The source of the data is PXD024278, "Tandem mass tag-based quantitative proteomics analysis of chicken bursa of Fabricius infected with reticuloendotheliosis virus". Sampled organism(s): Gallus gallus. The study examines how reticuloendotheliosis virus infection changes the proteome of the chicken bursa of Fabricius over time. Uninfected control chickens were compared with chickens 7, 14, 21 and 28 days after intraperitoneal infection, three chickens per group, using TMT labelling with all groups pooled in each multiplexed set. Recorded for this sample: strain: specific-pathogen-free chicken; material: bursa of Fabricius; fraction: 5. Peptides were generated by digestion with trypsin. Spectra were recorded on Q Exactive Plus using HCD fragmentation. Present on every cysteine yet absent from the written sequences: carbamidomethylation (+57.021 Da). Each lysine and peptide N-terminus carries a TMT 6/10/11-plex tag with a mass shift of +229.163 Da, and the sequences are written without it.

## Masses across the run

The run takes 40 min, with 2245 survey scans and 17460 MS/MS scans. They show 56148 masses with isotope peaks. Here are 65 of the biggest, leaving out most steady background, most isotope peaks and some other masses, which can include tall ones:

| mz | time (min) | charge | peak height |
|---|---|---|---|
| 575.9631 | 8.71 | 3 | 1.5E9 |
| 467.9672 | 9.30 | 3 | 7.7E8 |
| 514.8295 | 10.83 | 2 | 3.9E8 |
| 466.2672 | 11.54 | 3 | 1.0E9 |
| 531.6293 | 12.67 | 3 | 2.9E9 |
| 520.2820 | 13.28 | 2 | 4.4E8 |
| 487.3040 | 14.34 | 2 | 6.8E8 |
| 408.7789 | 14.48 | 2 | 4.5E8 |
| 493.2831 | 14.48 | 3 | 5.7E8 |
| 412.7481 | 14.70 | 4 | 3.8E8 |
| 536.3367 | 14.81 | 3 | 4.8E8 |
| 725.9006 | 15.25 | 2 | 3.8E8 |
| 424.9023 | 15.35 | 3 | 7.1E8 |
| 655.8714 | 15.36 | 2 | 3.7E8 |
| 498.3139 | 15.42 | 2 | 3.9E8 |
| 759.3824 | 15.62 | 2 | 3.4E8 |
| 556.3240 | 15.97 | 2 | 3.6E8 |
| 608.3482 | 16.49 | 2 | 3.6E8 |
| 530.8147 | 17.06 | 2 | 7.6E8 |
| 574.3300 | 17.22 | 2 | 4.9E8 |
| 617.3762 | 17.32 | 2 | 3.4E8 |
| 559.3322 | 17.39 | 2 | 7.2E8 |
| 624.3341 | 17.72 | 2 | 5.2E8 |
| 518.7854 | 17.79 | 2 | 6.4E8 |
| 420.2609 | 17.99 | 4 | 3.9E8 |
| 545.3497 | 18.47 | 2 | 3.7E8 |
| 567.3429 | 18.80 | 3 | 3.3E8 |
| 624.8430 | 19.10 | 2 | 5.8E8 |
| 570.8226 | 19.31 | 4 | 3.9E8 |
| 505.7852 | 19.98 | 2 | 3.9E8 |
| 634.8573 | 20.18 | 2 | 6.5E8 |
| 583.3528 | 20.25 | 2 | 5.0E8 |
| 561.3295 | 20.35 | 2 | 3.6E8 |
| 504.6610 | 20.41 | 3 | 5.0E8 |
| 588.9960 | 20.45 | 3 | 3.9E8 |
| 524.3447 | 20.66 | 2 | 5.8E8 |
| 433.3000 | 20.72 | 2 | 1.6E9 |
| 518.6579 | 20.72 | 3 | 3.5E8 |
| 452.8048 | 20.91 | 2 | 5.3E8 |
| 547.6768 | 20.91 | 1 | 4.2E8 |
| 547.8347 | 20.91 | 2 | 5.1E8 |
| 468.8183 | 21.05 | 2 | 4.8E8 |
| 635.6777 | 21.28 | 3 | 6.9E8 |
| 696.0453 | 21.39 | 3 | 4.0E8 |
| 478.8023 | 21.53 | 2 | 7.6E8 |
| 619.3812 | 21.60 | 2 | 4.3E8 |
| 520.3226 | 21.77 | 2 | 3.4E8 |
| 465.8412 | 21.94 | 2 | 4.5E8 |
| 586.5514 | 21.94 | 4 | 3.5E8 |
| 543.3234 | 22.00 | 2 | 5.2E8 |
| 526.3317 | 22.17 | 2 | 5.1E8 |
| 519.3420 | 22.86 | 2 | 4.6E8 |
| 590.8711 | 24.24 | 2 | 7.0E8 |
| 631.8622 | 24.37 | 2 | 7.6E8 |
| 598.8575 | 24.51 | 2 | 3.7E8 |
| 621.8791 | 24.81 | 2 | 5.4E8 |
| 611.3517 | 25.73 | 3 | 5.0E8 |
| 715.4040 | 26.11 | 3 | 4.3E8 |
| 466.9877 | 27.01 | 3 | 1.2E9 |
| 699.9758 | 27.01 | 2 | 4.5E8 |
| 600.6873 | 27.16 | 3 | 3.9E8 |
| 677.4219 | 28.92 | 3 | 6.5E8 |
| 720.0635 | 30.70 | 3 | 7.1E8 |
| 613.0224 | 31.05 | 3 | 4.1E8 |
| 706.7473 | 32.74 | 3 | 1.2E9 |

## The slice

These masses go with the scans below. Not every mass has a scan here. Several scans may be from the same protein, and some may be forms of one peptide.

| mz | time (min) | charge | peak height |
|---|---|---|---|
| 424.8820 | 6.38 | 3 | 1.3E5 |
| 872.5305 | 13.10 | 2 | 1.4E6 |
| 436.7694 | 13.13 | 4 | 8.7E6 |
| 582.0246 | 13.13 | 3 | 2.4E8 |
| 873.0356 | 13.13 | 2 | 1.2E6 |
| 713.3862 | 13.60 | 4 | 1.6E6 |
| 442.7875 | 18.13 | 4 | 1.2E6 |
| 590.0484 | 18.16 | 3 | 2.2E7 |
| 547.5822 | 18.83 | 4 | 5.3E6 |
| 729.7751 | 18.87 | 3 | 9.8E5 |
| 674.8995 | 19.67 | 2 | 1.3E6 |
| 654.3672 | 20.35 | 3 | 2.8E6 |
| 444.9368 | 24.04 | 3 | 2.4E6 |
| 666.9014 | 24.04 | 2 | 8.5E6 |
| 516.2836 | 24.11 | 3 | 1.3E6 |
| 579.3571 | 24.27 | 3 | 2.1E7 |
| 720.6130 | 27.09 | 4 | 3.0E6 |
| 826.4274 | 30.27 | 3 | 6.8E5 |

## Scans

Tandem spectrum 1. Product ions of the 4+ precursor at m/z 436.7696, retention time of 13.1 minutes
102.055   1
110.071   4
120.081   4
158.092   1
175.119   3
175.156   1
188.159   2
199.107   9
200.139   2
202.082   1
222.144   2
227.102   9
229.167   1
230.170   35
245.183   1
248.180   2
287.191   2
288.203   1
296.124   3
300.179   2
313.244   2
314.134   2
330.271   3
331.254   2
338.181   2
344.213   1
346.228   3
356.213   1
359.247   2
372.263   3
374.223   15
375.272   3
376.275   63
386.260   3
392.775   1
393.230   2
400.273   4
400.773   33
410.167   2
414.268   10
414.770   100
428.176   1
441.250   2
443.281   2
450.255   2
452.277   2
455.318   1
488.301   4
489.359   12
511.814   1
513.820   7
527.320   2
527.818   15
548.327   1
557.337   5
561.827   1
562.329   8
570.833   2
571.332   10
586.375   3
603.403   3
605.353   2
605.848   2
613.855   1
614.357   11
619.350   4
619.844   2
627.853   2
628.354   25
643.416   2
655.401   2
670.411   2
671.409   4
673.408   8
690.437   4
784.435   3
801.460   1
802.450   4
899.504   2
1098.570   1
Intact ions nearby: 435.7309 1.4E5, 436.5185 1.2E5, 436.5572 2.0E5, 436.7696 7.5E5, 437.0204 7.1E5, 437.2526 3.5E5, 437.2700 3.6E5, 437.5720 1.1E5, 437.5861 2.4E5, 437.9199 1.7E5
Sequence: GSPKPESNIK
Estimated confidence: 99%
Alternative assignments: none
Protein: Lymphocyte-specific protein 1 pseudo 1 (LSP1P1, A0A8V1A0S3)
Labelled peaks: 414.770 (b4++) | 376.275 (y1) | 230.170 (tag ion) | 628.354 (b8++) | 374.223 (b2) | 527.818 (b6++) | 489.359 (y2) | 571.332 (b7++) | 199.107 (internal PE-CO) | 227.102 (internal PE) | 562.329 (b7-H2O++) | 673.408 (y4-NH3) | 619.350 (b8-H2O++) | 802.450 (y5-NH3) | 690.437 (y4) | 586.375 (y3-NH3) | 603.403 (y3) | 346.228 (a2) | 296.124 (internal PES-H2O) | 287.191 (b1) | 619.844 (b8-NH3++) | 450.255 (y6-NH3++) | 314.134 (internal PES) | 899.504 (y6-NH3) | 359.247 (y1-NH3) | 443.281 (a3) | 245.183 (y2++) | 428.176 (internal PESN) | 102.055 (Imm-E) | 455.318 (internal PK) | 801.460 (y5-H2O) | 356.213 (b2-H2O) | 202.082 (internal SN)

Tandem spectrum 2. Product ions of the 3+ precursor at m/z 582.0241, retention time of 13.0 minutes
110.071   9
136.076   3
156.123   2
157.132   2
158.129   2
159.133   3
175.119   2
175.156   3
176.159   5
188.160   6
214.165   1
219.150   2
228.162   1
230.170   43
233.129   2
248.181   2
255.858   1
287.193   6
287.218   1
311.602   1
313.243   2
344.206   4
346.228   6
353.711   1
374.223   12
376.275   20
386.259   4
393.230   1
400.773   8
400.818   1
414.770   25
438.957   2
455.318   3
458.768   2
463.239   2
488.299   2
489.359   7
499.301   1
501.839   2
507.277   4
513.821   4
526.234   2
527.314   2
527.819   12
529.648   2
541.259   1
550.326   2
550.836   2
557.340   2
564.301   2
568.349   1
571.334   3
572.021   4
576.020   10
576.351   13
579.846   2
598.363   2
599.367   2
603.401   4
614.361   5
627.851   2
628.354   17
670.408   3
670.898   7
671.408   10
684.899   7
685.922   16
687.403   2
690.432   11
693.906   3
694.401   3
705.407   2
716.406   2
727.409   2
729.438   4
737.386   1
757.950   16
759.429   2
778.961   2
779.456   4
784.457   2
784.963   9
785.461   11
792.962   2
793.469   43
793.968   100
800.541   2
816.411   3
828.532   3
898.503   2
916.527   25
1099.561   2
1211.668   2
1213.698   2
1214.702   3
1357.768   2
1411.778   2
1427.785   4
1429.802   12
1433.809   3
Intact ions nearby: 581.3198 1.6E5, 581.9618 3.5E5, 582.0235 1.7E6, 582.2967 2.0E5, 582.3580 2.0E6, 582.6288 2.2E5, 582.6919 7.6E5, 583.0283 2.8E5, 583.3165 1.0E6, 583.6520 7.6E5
Same neutral mass as scan 1, in a different charge state and at about the same time. Recurring here: scan 1's b4++, b6++, b7++, b8++, y1, y2, y3 and y4.
Sequence: GSPKPESNIK
Estimated confidence: 99%
Alternative assignments: none
Protein: Lymphocyte-specific protein 1 pseudo 1 (LSP1P1, A0A8V1A0S3)
Labelled peaks: 230.170 (tag ion) | 916.527 (y6) | 414.770 (b4++) | 376.275 (y1) | 628.354 (b8++) | 685.922 (y8++) | 576.351 (precursor-NH3+++) | 527.819 (b6++) | 374.223 (b2) | 690.432 (y4) | 576.020 (precursor-H2O+++) | 489.359 (y2) | 684.899 (b9++) | 287.193 (b1) | 346.228 (a2) | 729.438 (y9++) | 603.401 (y3) | 571.334 (b7++) | 828.532 (b4) | 458.768 (y6++) | 800.541 (a4) | 541.259 (internal PESNI)

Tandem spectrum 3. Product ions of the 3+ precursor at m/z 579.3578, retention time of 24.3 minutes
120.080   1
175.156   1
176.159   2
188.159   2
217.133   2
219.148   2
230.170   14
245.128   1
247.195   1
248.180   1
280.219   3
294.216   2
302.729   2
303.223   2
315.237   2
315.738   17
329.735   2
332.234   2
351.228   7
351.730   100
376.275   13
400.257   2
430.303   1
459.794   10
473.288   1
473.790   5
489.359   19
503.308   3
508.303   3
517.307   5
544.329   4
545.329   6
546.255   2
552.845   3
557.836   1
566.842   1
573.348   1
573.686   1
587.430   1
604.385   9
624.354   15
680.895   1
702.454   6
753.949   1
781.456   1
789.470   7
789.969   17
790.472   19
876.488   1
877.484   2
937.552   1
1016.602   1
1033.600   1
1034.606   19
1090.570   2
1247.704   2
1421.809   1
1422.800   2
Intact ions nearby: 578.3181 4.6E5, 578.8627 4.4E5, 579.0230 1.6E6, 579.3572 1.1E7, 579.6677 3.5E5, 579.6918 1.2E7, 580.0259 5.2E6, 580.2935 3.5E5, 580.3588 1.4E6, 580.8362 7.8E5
Sequence: KDPFSVDIK
Estimated confidence: 99%
Alternative assignments: none
Protein: Tyrosine-protein phosphatase non-receptor type (PTPN2, A0A8V0X4H3)
Labelled peaks: 351.730 (b2++) | 489.359 (y2) | 1034.606 (y7) | 624.354 (b7++) | 230.170 (tag ion) | 376.275 (y1) | 604.385 (y3) | 702.454 (b2) | 473.790 (b4++) | 517.307 (b5++) | 508.303 (b5-H2O++) | 294.216 (b1++) | 400.257 (b3++) | 217.133 (internal PF-CO) | 546.255 (internal PFSVD) | 1247.704 (b7) | 573.686 (precursor-H2O+++ 13C) | 587.430 (b1) | 1033.600 (b5) | 566.842 (b6++) | 120.080 (Imm-F) | 1016.602 (y7-H2O) | 680.895 (b8++) | 245.128 (internal PF) | 557.836 (b6-H2O++) | 573.348 (precursor-H2O+++) | 937.552 (y6)

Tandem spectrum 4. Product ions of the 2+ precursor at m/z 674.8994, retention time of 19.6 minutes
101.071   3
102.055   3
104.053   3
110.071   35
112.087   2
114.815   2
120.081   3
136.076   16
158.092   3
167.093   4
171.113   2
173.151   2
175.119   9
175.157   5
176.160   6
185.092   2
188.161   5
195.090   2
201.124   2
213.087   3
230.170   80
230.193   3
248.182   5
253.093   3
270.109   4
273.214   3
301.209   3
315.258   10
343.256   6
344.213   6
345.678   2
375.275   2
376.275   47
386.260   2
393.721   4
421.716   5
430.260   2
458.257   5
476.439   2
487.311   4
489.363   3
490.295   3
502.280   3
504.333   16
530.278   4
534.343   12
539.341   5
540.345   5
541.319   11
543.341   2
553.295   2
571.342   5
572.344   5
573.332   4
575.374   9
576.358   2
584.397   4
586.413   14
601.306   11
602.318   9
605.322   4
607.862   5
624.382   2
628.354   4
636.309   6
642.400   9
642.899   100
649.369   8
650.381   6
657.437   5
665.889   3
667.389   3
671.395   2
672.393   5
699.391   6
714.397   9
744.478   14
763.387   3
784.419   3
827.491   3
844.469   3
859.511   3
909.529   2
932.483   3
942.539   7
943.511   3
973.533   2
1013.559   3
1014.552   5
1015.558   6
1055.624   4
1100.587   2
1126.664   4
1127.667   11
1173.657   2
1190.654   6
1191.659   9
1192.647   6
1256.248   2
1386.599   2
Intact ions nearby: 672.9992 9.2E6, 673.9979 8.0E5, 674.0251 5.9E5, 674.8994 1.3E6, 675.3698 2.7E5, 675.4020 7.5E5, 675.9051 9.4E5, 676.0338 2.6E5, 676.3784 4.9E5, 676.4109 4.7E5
Sequence: LM[Oxidation]DSAPLK
Estimated confidence: 99%
Alternative assignments: none
Protein: CXXC motif containing zinc binding protein (CZIB, R4GKJ0)
Labelled peaks: 642.899 (precursor-CH4SO++) | 230.170 (tag ion) | 376.275 (y1) | 586.413 (y3) | 744.478 (y5) | 541.319 (b3-CH4SO) | 315.258 (a1) | 699.391 (b5-CH4SO) | 343.256 (b1) | 657.437 (y4) | 628.354 (b4-CH4SO) | 605.322 (b3) | 104.053 (Imm-M) | 665.889 (precursor-H2O++) | 490.295 (b2) | 859.511 (y6) | 489.363 (y2) | 763.387 (b5) | 909.529 (b7-CH4SO) | 973.533 (b7) | 430.260 (y6++)

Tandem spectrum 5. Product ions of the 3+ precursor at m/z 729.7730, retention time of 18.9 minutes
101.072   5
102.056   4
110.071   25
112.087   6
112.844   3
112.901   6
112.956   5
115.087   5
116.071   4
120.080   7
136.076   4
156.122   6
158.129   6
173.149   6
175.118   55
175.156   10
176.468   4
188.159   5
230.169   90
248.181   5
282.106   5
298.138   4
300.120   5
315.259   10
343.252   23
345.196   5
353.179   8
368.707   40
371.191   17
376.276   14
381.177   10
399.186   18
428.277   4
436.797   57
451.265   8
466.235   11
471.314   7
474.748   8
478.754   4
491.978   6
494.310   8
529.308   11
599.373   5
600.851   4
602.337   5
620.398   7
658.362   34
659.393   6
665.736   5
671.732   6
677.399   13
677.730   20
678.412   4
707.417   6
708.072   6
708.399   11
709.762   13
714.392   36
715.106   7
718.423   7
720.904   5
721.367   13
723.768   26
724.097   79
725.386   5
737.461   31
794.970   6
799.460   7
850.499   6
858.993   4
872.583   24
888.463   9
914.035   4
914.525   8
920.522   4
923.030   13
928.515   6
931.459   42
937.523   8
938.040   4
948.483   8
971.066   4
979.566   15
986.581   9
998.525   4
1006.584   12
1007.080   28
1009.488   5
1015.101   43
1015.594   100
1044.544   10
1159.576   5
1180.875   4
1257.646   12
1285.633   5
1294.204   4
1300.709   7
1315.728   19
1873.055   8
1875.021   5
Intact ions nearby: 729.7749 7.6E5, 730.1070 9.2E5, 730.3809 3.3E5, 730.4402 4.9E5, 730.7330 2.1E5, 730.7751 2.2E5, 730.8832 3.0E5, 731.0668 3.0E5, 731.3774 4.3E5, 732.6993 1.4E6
Sequence: LQQDKEDLINKR
Estimated confidence: 99%
Alternative assignments: none
Protein: RAD50 double strand break repair protein (RAD50, A0A8V0YV55)
Labelled peaks: 230.169 (tag ion) | 724.097 (precursor-NH3+++) | 436.797 (y5++) | 175.118 (y1) | 714.392 (b4) | 658.362 (b7++) | 737.461 (y8++) | 723.768 (precursor-H2O+++) | 872.583 (y5) | 343.252 (b1) | 1315.728 (b7) | 923.030 (y11++) | 315.259 (a1) | 494.310 (y6++) | 914.525 (y11-NH3++) | 471.314 (b2) | 850.499 (y10-NH3++) | 112.087 (Imm-R-NH3) | 794.970 (y9++) | 599.373 (b3) | 101.072 (Imm-Q) | 858.993 (y10++) | 600.851 (b6++) | 914.035 (y11-H2O++) | 428.277 (y5-NH3++) | 102.056 (Imm-E)

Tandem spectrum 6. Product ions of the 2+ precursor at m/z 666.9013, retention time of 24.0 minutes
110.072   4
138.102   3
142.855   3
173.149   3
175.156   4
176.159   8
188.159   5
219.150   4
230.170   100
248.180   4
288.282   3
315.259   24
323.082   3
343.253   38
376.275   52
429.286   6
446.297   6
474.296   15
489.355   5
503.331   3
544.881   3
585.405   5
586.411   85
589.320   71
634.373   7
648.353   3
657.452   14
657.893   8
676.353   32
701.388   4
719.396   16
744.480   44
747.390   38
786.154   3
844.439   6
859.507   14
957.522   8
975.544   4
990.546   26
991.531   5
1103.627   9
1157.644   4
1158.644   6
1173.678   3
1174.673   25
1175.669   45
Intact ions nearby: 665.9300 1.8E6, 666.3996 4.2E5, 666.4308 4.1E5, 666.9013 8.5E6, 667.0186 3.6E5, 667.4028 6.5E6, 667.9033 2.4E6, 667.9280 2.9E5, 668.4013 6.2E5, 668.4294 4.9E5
Compared with scan 4, the neutral mass is about 16.00 Da lighter. Recurring here: scan 4's b1, y1, y2, y3, y4, y5 and y6. Moved by the same mass: that scan's b2 to 474.296, b3 to 589.320, b5 to 747.390, b7 to 957.522.
Sequence: LMDSAPLK
Estimated confidence: 99%
Alternative assignments: none
Protein: CXXC motif containing zinc binding protein (CZIB, R4GKJ0)
Labelled peaks: 230.170 (tag ion) | 586.411 (y3) | 589.320 (b3) | 376.275 (y1) | 744.480 (y5) | 343.253 (b1) | 747.390 (b5) | 676.353 (b4) | 990.546 (y7) | 315.259 (a1) | 719.396 (a5) | 474.296 (b2) | 859.507 (y6) | 657.452 (y4) | 657.893 (precursor-H2O++) | 957.522 (b7) | 844.439 (b6) | 446.297 (a2) | 489.355 (y2) | 648.353 (a4)

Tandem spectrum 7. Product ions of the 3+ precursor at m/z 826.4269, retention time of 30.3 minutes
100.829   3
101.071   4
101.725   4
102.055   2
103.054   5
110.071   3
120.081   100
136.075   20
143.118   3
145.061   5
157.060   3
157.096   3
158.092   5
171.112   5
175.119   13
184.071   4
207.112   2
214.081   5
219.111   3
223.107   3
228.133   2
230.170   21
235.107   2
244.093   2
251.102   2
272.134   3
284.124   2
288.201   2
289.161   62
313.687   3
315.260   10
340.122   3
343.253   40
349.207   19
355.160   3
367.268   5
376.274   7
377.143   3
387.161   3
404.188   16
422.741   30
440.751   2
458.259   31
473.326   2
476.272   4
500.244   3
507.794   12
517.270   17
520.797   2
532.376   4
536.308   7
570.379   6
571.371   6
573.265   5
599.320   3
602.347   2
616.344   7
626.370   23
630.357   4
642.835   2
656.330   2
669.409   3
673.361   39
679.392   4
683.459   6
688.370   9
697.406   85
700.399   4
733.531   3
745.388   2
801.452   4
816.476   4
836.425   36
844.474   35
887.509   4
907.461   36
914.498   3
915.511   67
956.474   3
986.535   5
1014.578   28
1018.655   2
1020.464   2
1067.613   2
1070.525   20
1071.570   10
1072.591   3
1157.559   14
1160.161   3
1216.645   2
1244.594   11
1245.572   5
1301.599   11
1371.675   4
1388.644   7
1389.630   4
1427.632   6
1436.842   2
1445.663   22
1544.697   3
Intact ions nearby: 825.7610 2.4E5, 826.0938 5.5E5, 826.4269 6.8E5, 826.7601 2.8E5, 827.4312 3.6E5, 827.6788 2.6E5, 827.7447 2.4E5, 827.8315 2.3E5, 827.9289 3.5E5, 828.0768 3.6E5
Sequence: LSEELQGLDQLQM[Oxidation]DNEVLR selected as M+2
Estimated confidence: 70%
Alternative assignments: another sequence or form 30%
Protein: Upstream stimulatory factor 1 (USF1, A0A8V1A8X7), if the peptide is right
Labelled peaks: 343.253 (b1) | 230.170 (tag ion) | 175.119 (y1) | 1244.594 (y10-NH3) | 315.260 (a1) | 688.370 (b4) | 158.092 (y1-NH3) | 986.535 (b7) | 630.357 (y5) | 801.452 (b5) | 101.071 (Imm-Q) | 956.474 (y8-CH4SO) | 745.388 (y6) | 1020.464 (y8) | 102.055 (Imm-E) | 288.201 (y2)

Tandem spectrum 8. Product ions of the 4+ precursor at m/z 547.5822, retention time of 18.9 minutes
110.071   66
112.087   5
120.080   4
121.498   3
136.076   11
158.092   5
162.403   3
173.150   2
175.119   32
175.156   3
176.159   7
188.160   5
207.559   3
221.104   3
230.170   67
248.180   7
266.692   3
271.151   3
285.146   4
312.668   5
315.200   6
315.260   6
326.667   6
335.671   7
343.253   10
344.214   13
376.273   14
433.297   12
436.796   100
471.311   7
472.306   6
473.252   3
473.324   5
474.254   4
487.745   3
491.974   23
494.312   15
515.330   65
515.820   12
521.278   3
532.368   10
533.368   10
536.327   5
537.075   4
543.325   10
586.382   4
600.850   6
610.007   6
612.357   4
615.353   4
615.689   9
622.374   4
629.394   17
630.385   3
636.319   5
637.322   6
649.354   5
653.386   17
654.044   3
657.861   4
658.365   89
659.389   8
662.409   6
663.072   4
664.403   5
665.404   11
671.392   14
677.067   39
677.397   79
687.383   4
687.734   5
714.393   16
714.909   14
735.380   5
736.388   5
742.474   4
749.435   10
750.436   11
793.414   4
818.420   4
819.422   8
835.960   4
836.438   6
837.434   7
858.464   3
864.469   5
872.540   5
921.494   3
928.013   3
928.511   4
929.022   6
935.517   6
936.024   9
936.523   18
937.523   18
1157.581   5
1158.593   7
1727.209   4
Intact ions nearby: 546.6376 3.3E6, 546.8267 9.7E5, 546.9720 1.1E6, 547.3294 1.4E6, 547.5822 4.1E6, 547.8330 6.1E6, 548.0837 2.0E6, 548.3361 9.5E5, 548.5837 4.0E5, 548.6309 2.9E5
Same neutral mass as scan 5, in a different charge state and at about the same time. Shared peaks include scan 5's b1, b2, b4, b6++, b7++, y1, y5++ and y6++.
Sequence: LQQDKEDLINKR
Estimated confidence: 99%
Alternative assignments: none
Protein: RAD50 double strand break repair protein (RAD50, A0A8V0YV55)
Labelled peaks: 436.796 (y5++) | 658.365 (b7++) | 230.170 (tag ion) | 175.119 (y1) | 491.974 (y8+++) | 629.394 (y3-NH3) | 714.393 (b4) | 494.312 (y6++) | 714.909 (b8++) | 343.253 (b1) | 532.368 (y2) | 543.325 (precursor-NH3++++) | 615.689 (y11+++) | 471.311 (b2) | 315.200 (y3-NH3++) | 315.260 (a1) | 600.850 (b6++) | 112.087 (Imm-R-NH3) | 649.354 (b7-H2O++) | 158.092 (y1-NH3) | 536.327 (b5++) | 742.474 (y4-NH3) | 266.692 (y2++)

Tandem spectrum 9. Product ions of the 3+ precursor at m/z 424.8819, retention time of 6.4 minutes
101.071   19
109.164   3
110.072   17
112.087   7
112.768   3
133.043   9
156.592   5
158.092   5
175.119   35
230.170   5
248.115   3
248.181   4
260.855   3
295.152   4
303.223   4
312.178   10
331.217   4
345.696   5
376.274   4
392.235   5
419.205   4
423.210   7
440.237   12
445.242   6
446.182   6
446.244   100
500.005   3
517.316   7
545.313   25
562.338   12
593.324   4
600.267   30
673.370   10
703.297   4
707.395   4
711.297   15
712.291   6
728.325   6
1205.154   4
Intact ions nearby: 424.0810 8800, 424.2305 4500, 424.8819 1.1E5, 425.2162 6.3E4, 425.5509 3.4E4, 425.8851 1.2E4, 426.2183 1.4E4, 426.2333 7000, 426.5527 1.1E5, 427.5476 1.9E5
Sequence: TDVQCQHR
Estimated confidence: 99%
Alternative assignments: none
Protein: Transcriptional activator Myb (MYB, P01103)
Labelled peaks: 446.244 (b2) | 175.119 (y1) | 600.267 (y4) | 545.313 (b3) | 101.071 (Imm-Q) | 110.072 (Imm-H) | 711.297 (y5-NH3) | 440.237 (y3) | 312.178 (y2) | 673.370 (b4) | 133.043 (Imm-C(cam)) | 517.316 (a3) | 423.210 (y3-NH3) | 112.087 (Imm-R-NH3) | 728.325 (y5) | 158.092 (y1-NH3) | 156.592 (y2++) | 230.170 (tag ion) | 295.152 (y2-NH3) | 419.205 (precursor-NH3+++) | 303.223 (a1) | 331.217 (b1)

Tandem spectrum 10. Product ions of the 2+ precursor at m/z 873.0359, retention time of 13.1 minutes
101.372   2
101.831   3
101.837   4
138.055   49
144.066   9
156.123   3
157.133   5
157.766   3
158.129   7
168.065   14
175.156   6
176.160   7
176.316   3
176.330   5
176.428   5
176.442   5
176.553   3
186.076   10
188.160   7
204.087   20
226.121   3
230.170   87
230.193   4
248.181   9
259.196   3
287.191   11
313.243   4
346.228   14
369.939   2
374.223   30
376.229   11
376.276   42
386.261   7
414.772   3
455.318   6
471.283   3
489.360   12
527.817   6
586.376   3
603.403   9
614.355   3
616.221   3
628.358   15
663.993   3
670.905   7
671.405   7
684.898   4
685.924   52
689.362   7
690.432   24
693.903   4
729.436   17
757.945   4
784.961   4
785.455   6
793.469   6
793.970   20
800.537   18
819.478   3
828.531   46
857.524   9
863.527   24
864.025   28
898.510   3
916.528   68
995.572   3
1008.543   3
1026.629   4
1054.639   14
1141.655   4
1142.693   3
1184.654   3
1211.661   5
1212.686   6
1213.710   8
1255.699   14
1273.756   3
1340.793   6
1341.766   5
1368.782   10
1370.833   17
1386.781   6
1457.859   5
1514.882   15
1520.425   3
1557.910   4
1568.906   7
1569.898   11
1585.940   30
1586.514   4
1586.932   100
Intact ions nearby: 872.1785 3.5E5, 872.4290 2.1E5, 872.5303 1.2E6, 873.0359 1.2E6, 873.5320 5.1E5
Sequence: GSPKPESNIK selected as M+1
Estimated confidence: 99%
Alternative assignments: none
Protein: Lymphocyte-specific protein 1 pseudo 1 (LSP1P1, A0A8V1A0S3)
Labelled peaks: 230.170 (tag ion) | 916.528 (y6) | 685.924 (y8++) | 828.531 (b4) | 376.276 (y1) | 374.223 (b2) | 864.025 (precursor-NH3++) | 690.432 (y4) | 863.527 (precursor-H2O++) | 800.537 (a4) | 729.436 (y9++) | 1370.833 (y8) | 628.358 (b8++) | 346.228 (a2) | 1255.699 (b8) | 1054.639 (b6) | 489.360 (y2) | 287.191 (b1) | 1368.782 (b9) | 603.403 (y3) | 455.318 (internal PK) | 527.817 (b6++) | 1340.793 (a9) | 1457.859 (y9) | 1026.629 (a6) | 1141.655 (b7) | 684.898 (b9++) | 819.478 (y5) | 586.376 (y3-NH3) | 898.510 (y6-H2O) | 259.196 (a1) | 471.283 (b3)

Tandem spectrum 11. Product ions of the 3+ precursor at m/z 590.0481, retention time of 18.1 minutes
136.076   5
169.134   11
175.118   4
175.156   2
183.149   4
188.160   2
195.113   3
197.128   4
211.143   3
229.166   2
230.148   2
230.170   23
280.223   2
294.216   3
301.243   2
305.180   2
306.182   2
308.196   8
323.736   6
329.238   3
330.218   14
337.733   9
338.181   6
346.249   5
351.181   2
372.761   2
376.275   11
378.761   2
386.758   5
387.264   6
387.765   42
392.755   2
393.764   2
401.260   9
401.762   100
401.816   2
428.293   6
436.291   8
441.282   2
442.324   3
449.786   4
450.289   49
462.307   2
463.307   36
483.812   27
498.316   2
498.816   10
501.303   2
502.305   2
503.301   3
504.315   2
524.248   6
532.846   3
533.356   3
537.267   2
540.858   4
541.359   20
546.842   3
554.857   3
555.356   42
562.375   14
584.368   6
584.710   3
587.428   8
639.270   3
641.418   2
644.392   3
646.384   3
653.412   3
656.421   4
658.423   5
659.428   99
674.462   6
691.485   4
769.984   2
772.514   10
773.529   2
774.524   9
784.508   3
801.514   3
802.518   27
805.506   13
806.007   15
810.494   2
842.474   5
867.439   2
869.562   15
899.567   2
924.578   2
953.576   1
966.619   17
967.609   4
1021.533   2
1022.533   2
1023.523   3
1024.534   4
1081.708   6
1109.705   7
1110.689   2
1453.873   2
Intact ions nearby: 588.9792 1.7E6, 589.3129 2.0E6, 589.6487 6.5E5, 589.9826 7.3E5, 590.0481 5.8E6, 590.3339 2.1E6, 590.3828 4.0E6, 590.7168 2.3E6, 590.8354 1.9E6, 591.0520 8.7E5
Sequence: KSQPPLPVSK
Estimated confidence: 99%
Alternative assignments: none
Protein: Lymphocyte-specific protein 1 pseudo 1 (LSP1P1, A0A8V1A0S3)
Labelled peaks: 401.762 (b3++) | 659.428 (y4) | 450.289 (b4++) | 555.356 (b6++) | 463.307 (y2) | 483.812 (y7++) | 802.518 (b3) | 230.170 (tag ion) | 966.619 (y7) | 869.562 (y6) | 562.375 (y3) | 330.218 (y4++) | 376.275 (y1) | 169.134 (internal PV-CO) | 772.514 (y5) | 498.816 (b5++) | 774.524 (a3) | 337.733 (b2++) | 308.196 (internal PPL) | 587.428 (b1) | 1109.705 (b6) | 584.368 (precursor-NH3+++) | 674.462 (b2) | 1081.708 (a6) | 386.758 (y5++) | 183.149 (internal PL-CO) | 197.128 (internal PV) | 294.216 (b1++) | 784.508 (b3-H2O) | 653.412 (b8++) | 195.113 (internal PP) | 211.143 (internal PL) | 546.842 (b6-NH3++) | 504.315 (internal PPLPV) | 899.567 (b4) | 441.282 (b4-H2O++) | 392.755 (b3-H2O++) | 641.418 (y4-H2O)

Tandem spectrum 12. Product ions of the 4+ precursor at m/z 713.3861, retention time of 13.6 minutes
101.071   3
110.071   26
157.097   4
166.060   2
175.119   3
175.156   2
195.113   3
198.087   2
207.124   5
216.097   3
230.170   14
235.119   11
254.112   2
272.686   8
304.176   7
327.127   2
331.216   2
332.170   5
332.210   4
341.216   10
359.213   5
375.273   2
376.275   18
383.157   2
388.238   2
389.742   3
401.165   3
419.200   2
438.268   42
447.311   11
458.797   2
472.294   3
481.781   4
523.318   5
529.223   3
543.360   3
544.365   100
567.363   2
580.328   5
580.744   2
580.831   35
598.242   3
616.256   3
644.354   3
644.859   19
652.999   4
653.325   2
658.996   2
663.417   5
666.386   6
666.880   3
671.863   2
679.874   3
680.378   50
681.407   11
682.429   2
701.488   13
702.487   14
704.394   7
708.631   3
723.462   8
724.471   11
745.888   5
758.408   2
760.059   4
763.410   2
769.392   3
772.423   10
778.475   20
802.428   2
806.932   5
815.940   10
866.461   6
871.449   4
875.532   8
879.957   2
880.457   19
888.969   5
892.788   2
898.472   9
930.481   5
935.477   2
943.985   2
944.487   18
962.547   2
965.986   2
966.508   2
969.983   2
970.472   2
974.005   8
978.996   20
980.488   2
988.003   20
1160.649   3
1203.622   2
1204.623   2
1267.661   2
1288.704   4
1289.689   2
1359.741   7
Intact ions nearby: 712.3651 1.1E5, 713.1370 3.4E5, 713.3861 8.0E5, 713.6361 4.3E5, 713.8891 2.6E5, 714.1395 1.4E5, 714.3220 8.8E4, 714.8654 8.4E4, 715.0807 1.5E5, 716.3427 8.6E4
Sequence: ELSKEDQAPSSEQSPPHPAK selected as M+1
Estimated confidence: 99%
Alternative assignments: none
Protein: Tyrosine-protein phosphatase non-receptor type (PTPN2, A0A8V0X4H3)
Labelled peaks: 544.365 (y3) | 680.378 (b8++) | 438.268 (y6++) | 580.831 (b6++) | 110.071 (Imm-H) | 988.003 (b14++) | 778.475 (y5) | 978.996 (b14-H2O++) | 880.457 (b12++) | 644.859 (b7++) | 376.275 (y1) | 944.487 (b13++) | 230.170 (tag ion) | 235.119 (internal PH) | 447.311 (y2) | 341.216 (y4++) | 772.423 (b10++) | 815.940 (b11++) | 875.532 (y6) | 272.686 (y3++) | 1359.741 (b8) | 806.932 (b11-H2O++) | 663.417 (y4-H2O) | 207.124 (internal PH-CO) | 745.888 (y12++) | 523.318 (b5++) | 359.213 (b1) | 332.170 (internal PPH) | 871.449 (b12-H2O++) | 1288.704 (b7) | 481.781 (y7++) | 529.223 (internal PSSEQ) | 1160.649 (b6) | 472.294 (b2) | 708.631 (precursor-H2O++++) | 401.165 (internal PSSE) | 616.256 (internal PSSEQS) | 389.742 (y5++) | 769.392 (b17+++) | 101.071 (Imm-Q) | 195.113 (internal PP) | 216.097 (internal QS) | 458.797 (b4++) | 763.410 (b10-H2O++) | 331.216 (a1) | 419.200 (internal SPPH) | 935.477 (b13-H2O++) | 198.087 (internal QS-H2O) | 671.863 (b8-NH3++)

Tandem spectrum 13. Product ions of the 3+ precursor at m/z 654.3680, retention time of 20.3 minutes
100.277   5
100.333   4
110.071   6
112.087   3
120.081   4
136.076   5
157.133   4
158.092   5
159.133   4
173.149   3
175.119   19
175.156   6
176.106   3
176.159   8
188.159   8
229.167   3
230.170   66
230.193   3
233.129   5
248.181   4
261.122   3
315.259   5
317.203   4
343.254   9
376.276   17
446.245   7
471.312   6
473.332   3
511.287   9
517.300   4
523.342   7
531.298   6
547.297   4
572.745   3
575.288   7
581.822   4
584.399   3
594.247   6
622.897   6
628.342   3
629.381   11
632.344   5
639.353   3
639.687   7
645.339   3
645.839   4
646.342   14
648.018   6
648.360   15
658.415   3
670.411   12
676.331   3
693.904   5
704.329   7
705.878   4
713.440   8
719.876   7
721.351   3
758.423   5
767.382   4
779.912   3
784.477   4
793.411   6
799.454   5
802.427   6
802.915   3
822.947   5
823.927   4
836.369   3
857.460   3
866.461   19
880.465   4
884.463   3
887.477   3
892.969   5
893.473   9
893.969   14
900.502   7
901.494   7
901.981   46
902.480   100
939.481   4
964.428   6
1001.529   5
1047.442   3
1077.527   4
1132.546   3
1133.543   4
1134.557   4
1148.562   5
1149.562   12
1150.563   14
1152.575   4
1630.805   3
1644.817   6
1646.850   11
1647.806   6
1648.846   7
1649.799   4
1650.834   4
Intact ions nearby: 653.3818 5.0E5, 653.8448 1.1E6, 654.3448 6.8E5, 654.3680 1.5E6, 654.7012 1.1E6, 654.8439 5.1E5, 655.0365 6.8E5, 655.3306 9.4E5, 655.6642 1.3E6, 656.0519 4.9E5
Sequence: SEEEKTEFFK
Estimated confidence: 99%
Alternative assignments: none
Protein: SCY1 like pseudokinase 3 (SCYL3, A0A8V0YV48)
Labelled peaks: 230.170 (tag ion) | 376.276 (y1) | 648.360 (precursor-H2O+++) | 646.342 (b7++) | 670.411 (y3) | 629.381 (y6++) | 719.876 (b8++) | 575.288 (b3) | 900.502 (y5) | 523.342 (y2) | 446.245 (b2) | 704.329 (b4) | 793.411 (b9++) | 531.298 (b5++) | 822.947 (y9++) | 758.423 (y8++) | 693.904 (y7++) | 799.454 (y4) | 120.081 (Imm-F) | 317.203 (b1) | 547.297 (a3) | 581.822 (b6++) | 676.331 (a4)
Probable second peptide in the scan: LQLEACGMR [z=2] - 175.119 (y1) | 471.312 (b2) | 584.399 (b3) | 594.247 (y5) | 713.440 (b4) | 784.477 (b5) | 836.369 (y7) | 964.428 (y8) | 1001.529 (b7)

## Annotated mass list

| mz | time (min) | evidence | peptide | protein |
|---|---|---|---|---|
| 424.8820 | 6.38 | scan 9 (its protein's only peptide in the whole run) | TDVQCQHR | MYB (rests on one peptide) |
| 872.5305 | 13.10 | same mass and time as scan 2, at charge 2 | GSPKPESNIK | LSP1P1 |
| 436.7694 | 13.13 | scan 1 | GSPKPESNIK | LSP1P1 |
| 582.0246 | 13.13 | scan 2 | GSPKPESNIK | LSP1P1 |
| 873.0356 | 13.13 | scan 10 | GSPKPESNIK selected as M+1 | LSP1P1 |
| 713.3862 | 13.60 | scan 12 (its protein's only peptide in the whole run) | ELSKEDQAPSSEQSPPHPAK selected as M+1 | PTPN2 (rests on one peptide) |
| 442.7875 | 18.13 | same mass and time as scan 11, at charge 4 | KSQPPLPVSK | LSP1P1 |
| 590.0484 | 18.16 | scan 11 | KSQPPLPVSK | LSP1P1 |
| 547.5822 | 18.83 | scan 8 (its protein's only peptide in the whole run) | LQQDKEDLINKR | RAD50 (rests on one peptide) |
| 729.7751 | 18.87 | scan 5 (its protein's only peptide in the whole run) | LQQDKEDLINKR | RAD50 (rests on one peptide) |
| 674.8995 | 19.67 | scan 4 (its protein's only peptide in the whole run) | LM[Oxidation]DSAPLK | CZIB (rests on one peptide) |
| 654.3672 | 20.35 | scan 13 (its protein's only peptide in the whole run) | SEEEKTEFFK | SCYL3 (rests on one peptide) |
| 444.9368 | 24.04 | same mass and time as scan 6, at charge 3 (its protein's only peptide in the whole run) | LMDSAPLK | CZIB (rests on one peptide) |
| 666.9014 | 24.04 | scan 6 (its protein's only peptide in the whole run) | LMDSAPLK | CZIB (rests on one peptide) |
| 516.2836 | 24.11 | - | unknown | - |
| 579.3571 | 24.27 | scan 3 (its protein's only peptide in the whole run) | KDPFSVDIK | PTPN2 (rests on one peptide) |
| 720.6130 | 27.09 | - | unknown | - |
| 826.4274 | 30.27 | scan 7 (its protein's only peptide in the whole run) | LSEELQGLDQLQM[Oxidation]DNEVLR selected as M+2 (uncertain) | USF1, if the peptide is right (rests on one peptide) |

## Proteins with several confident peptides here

- Scans 1, 2, 10 and 11: 2 peptides of Lymphocyte-specific protein 1 pseudo 1 (LSP1P1, A0A8V1A0S3). These scans cover residues 322-331 and 409-418 of its 447 residues.
- Scans 3 and 12: 2 peptides of Tyrosine-protein phosphatase non-receptor type (PTPN2, A0A8V0X4H3). These scans cover residues 281-289 and 335-354 of its 434 residues.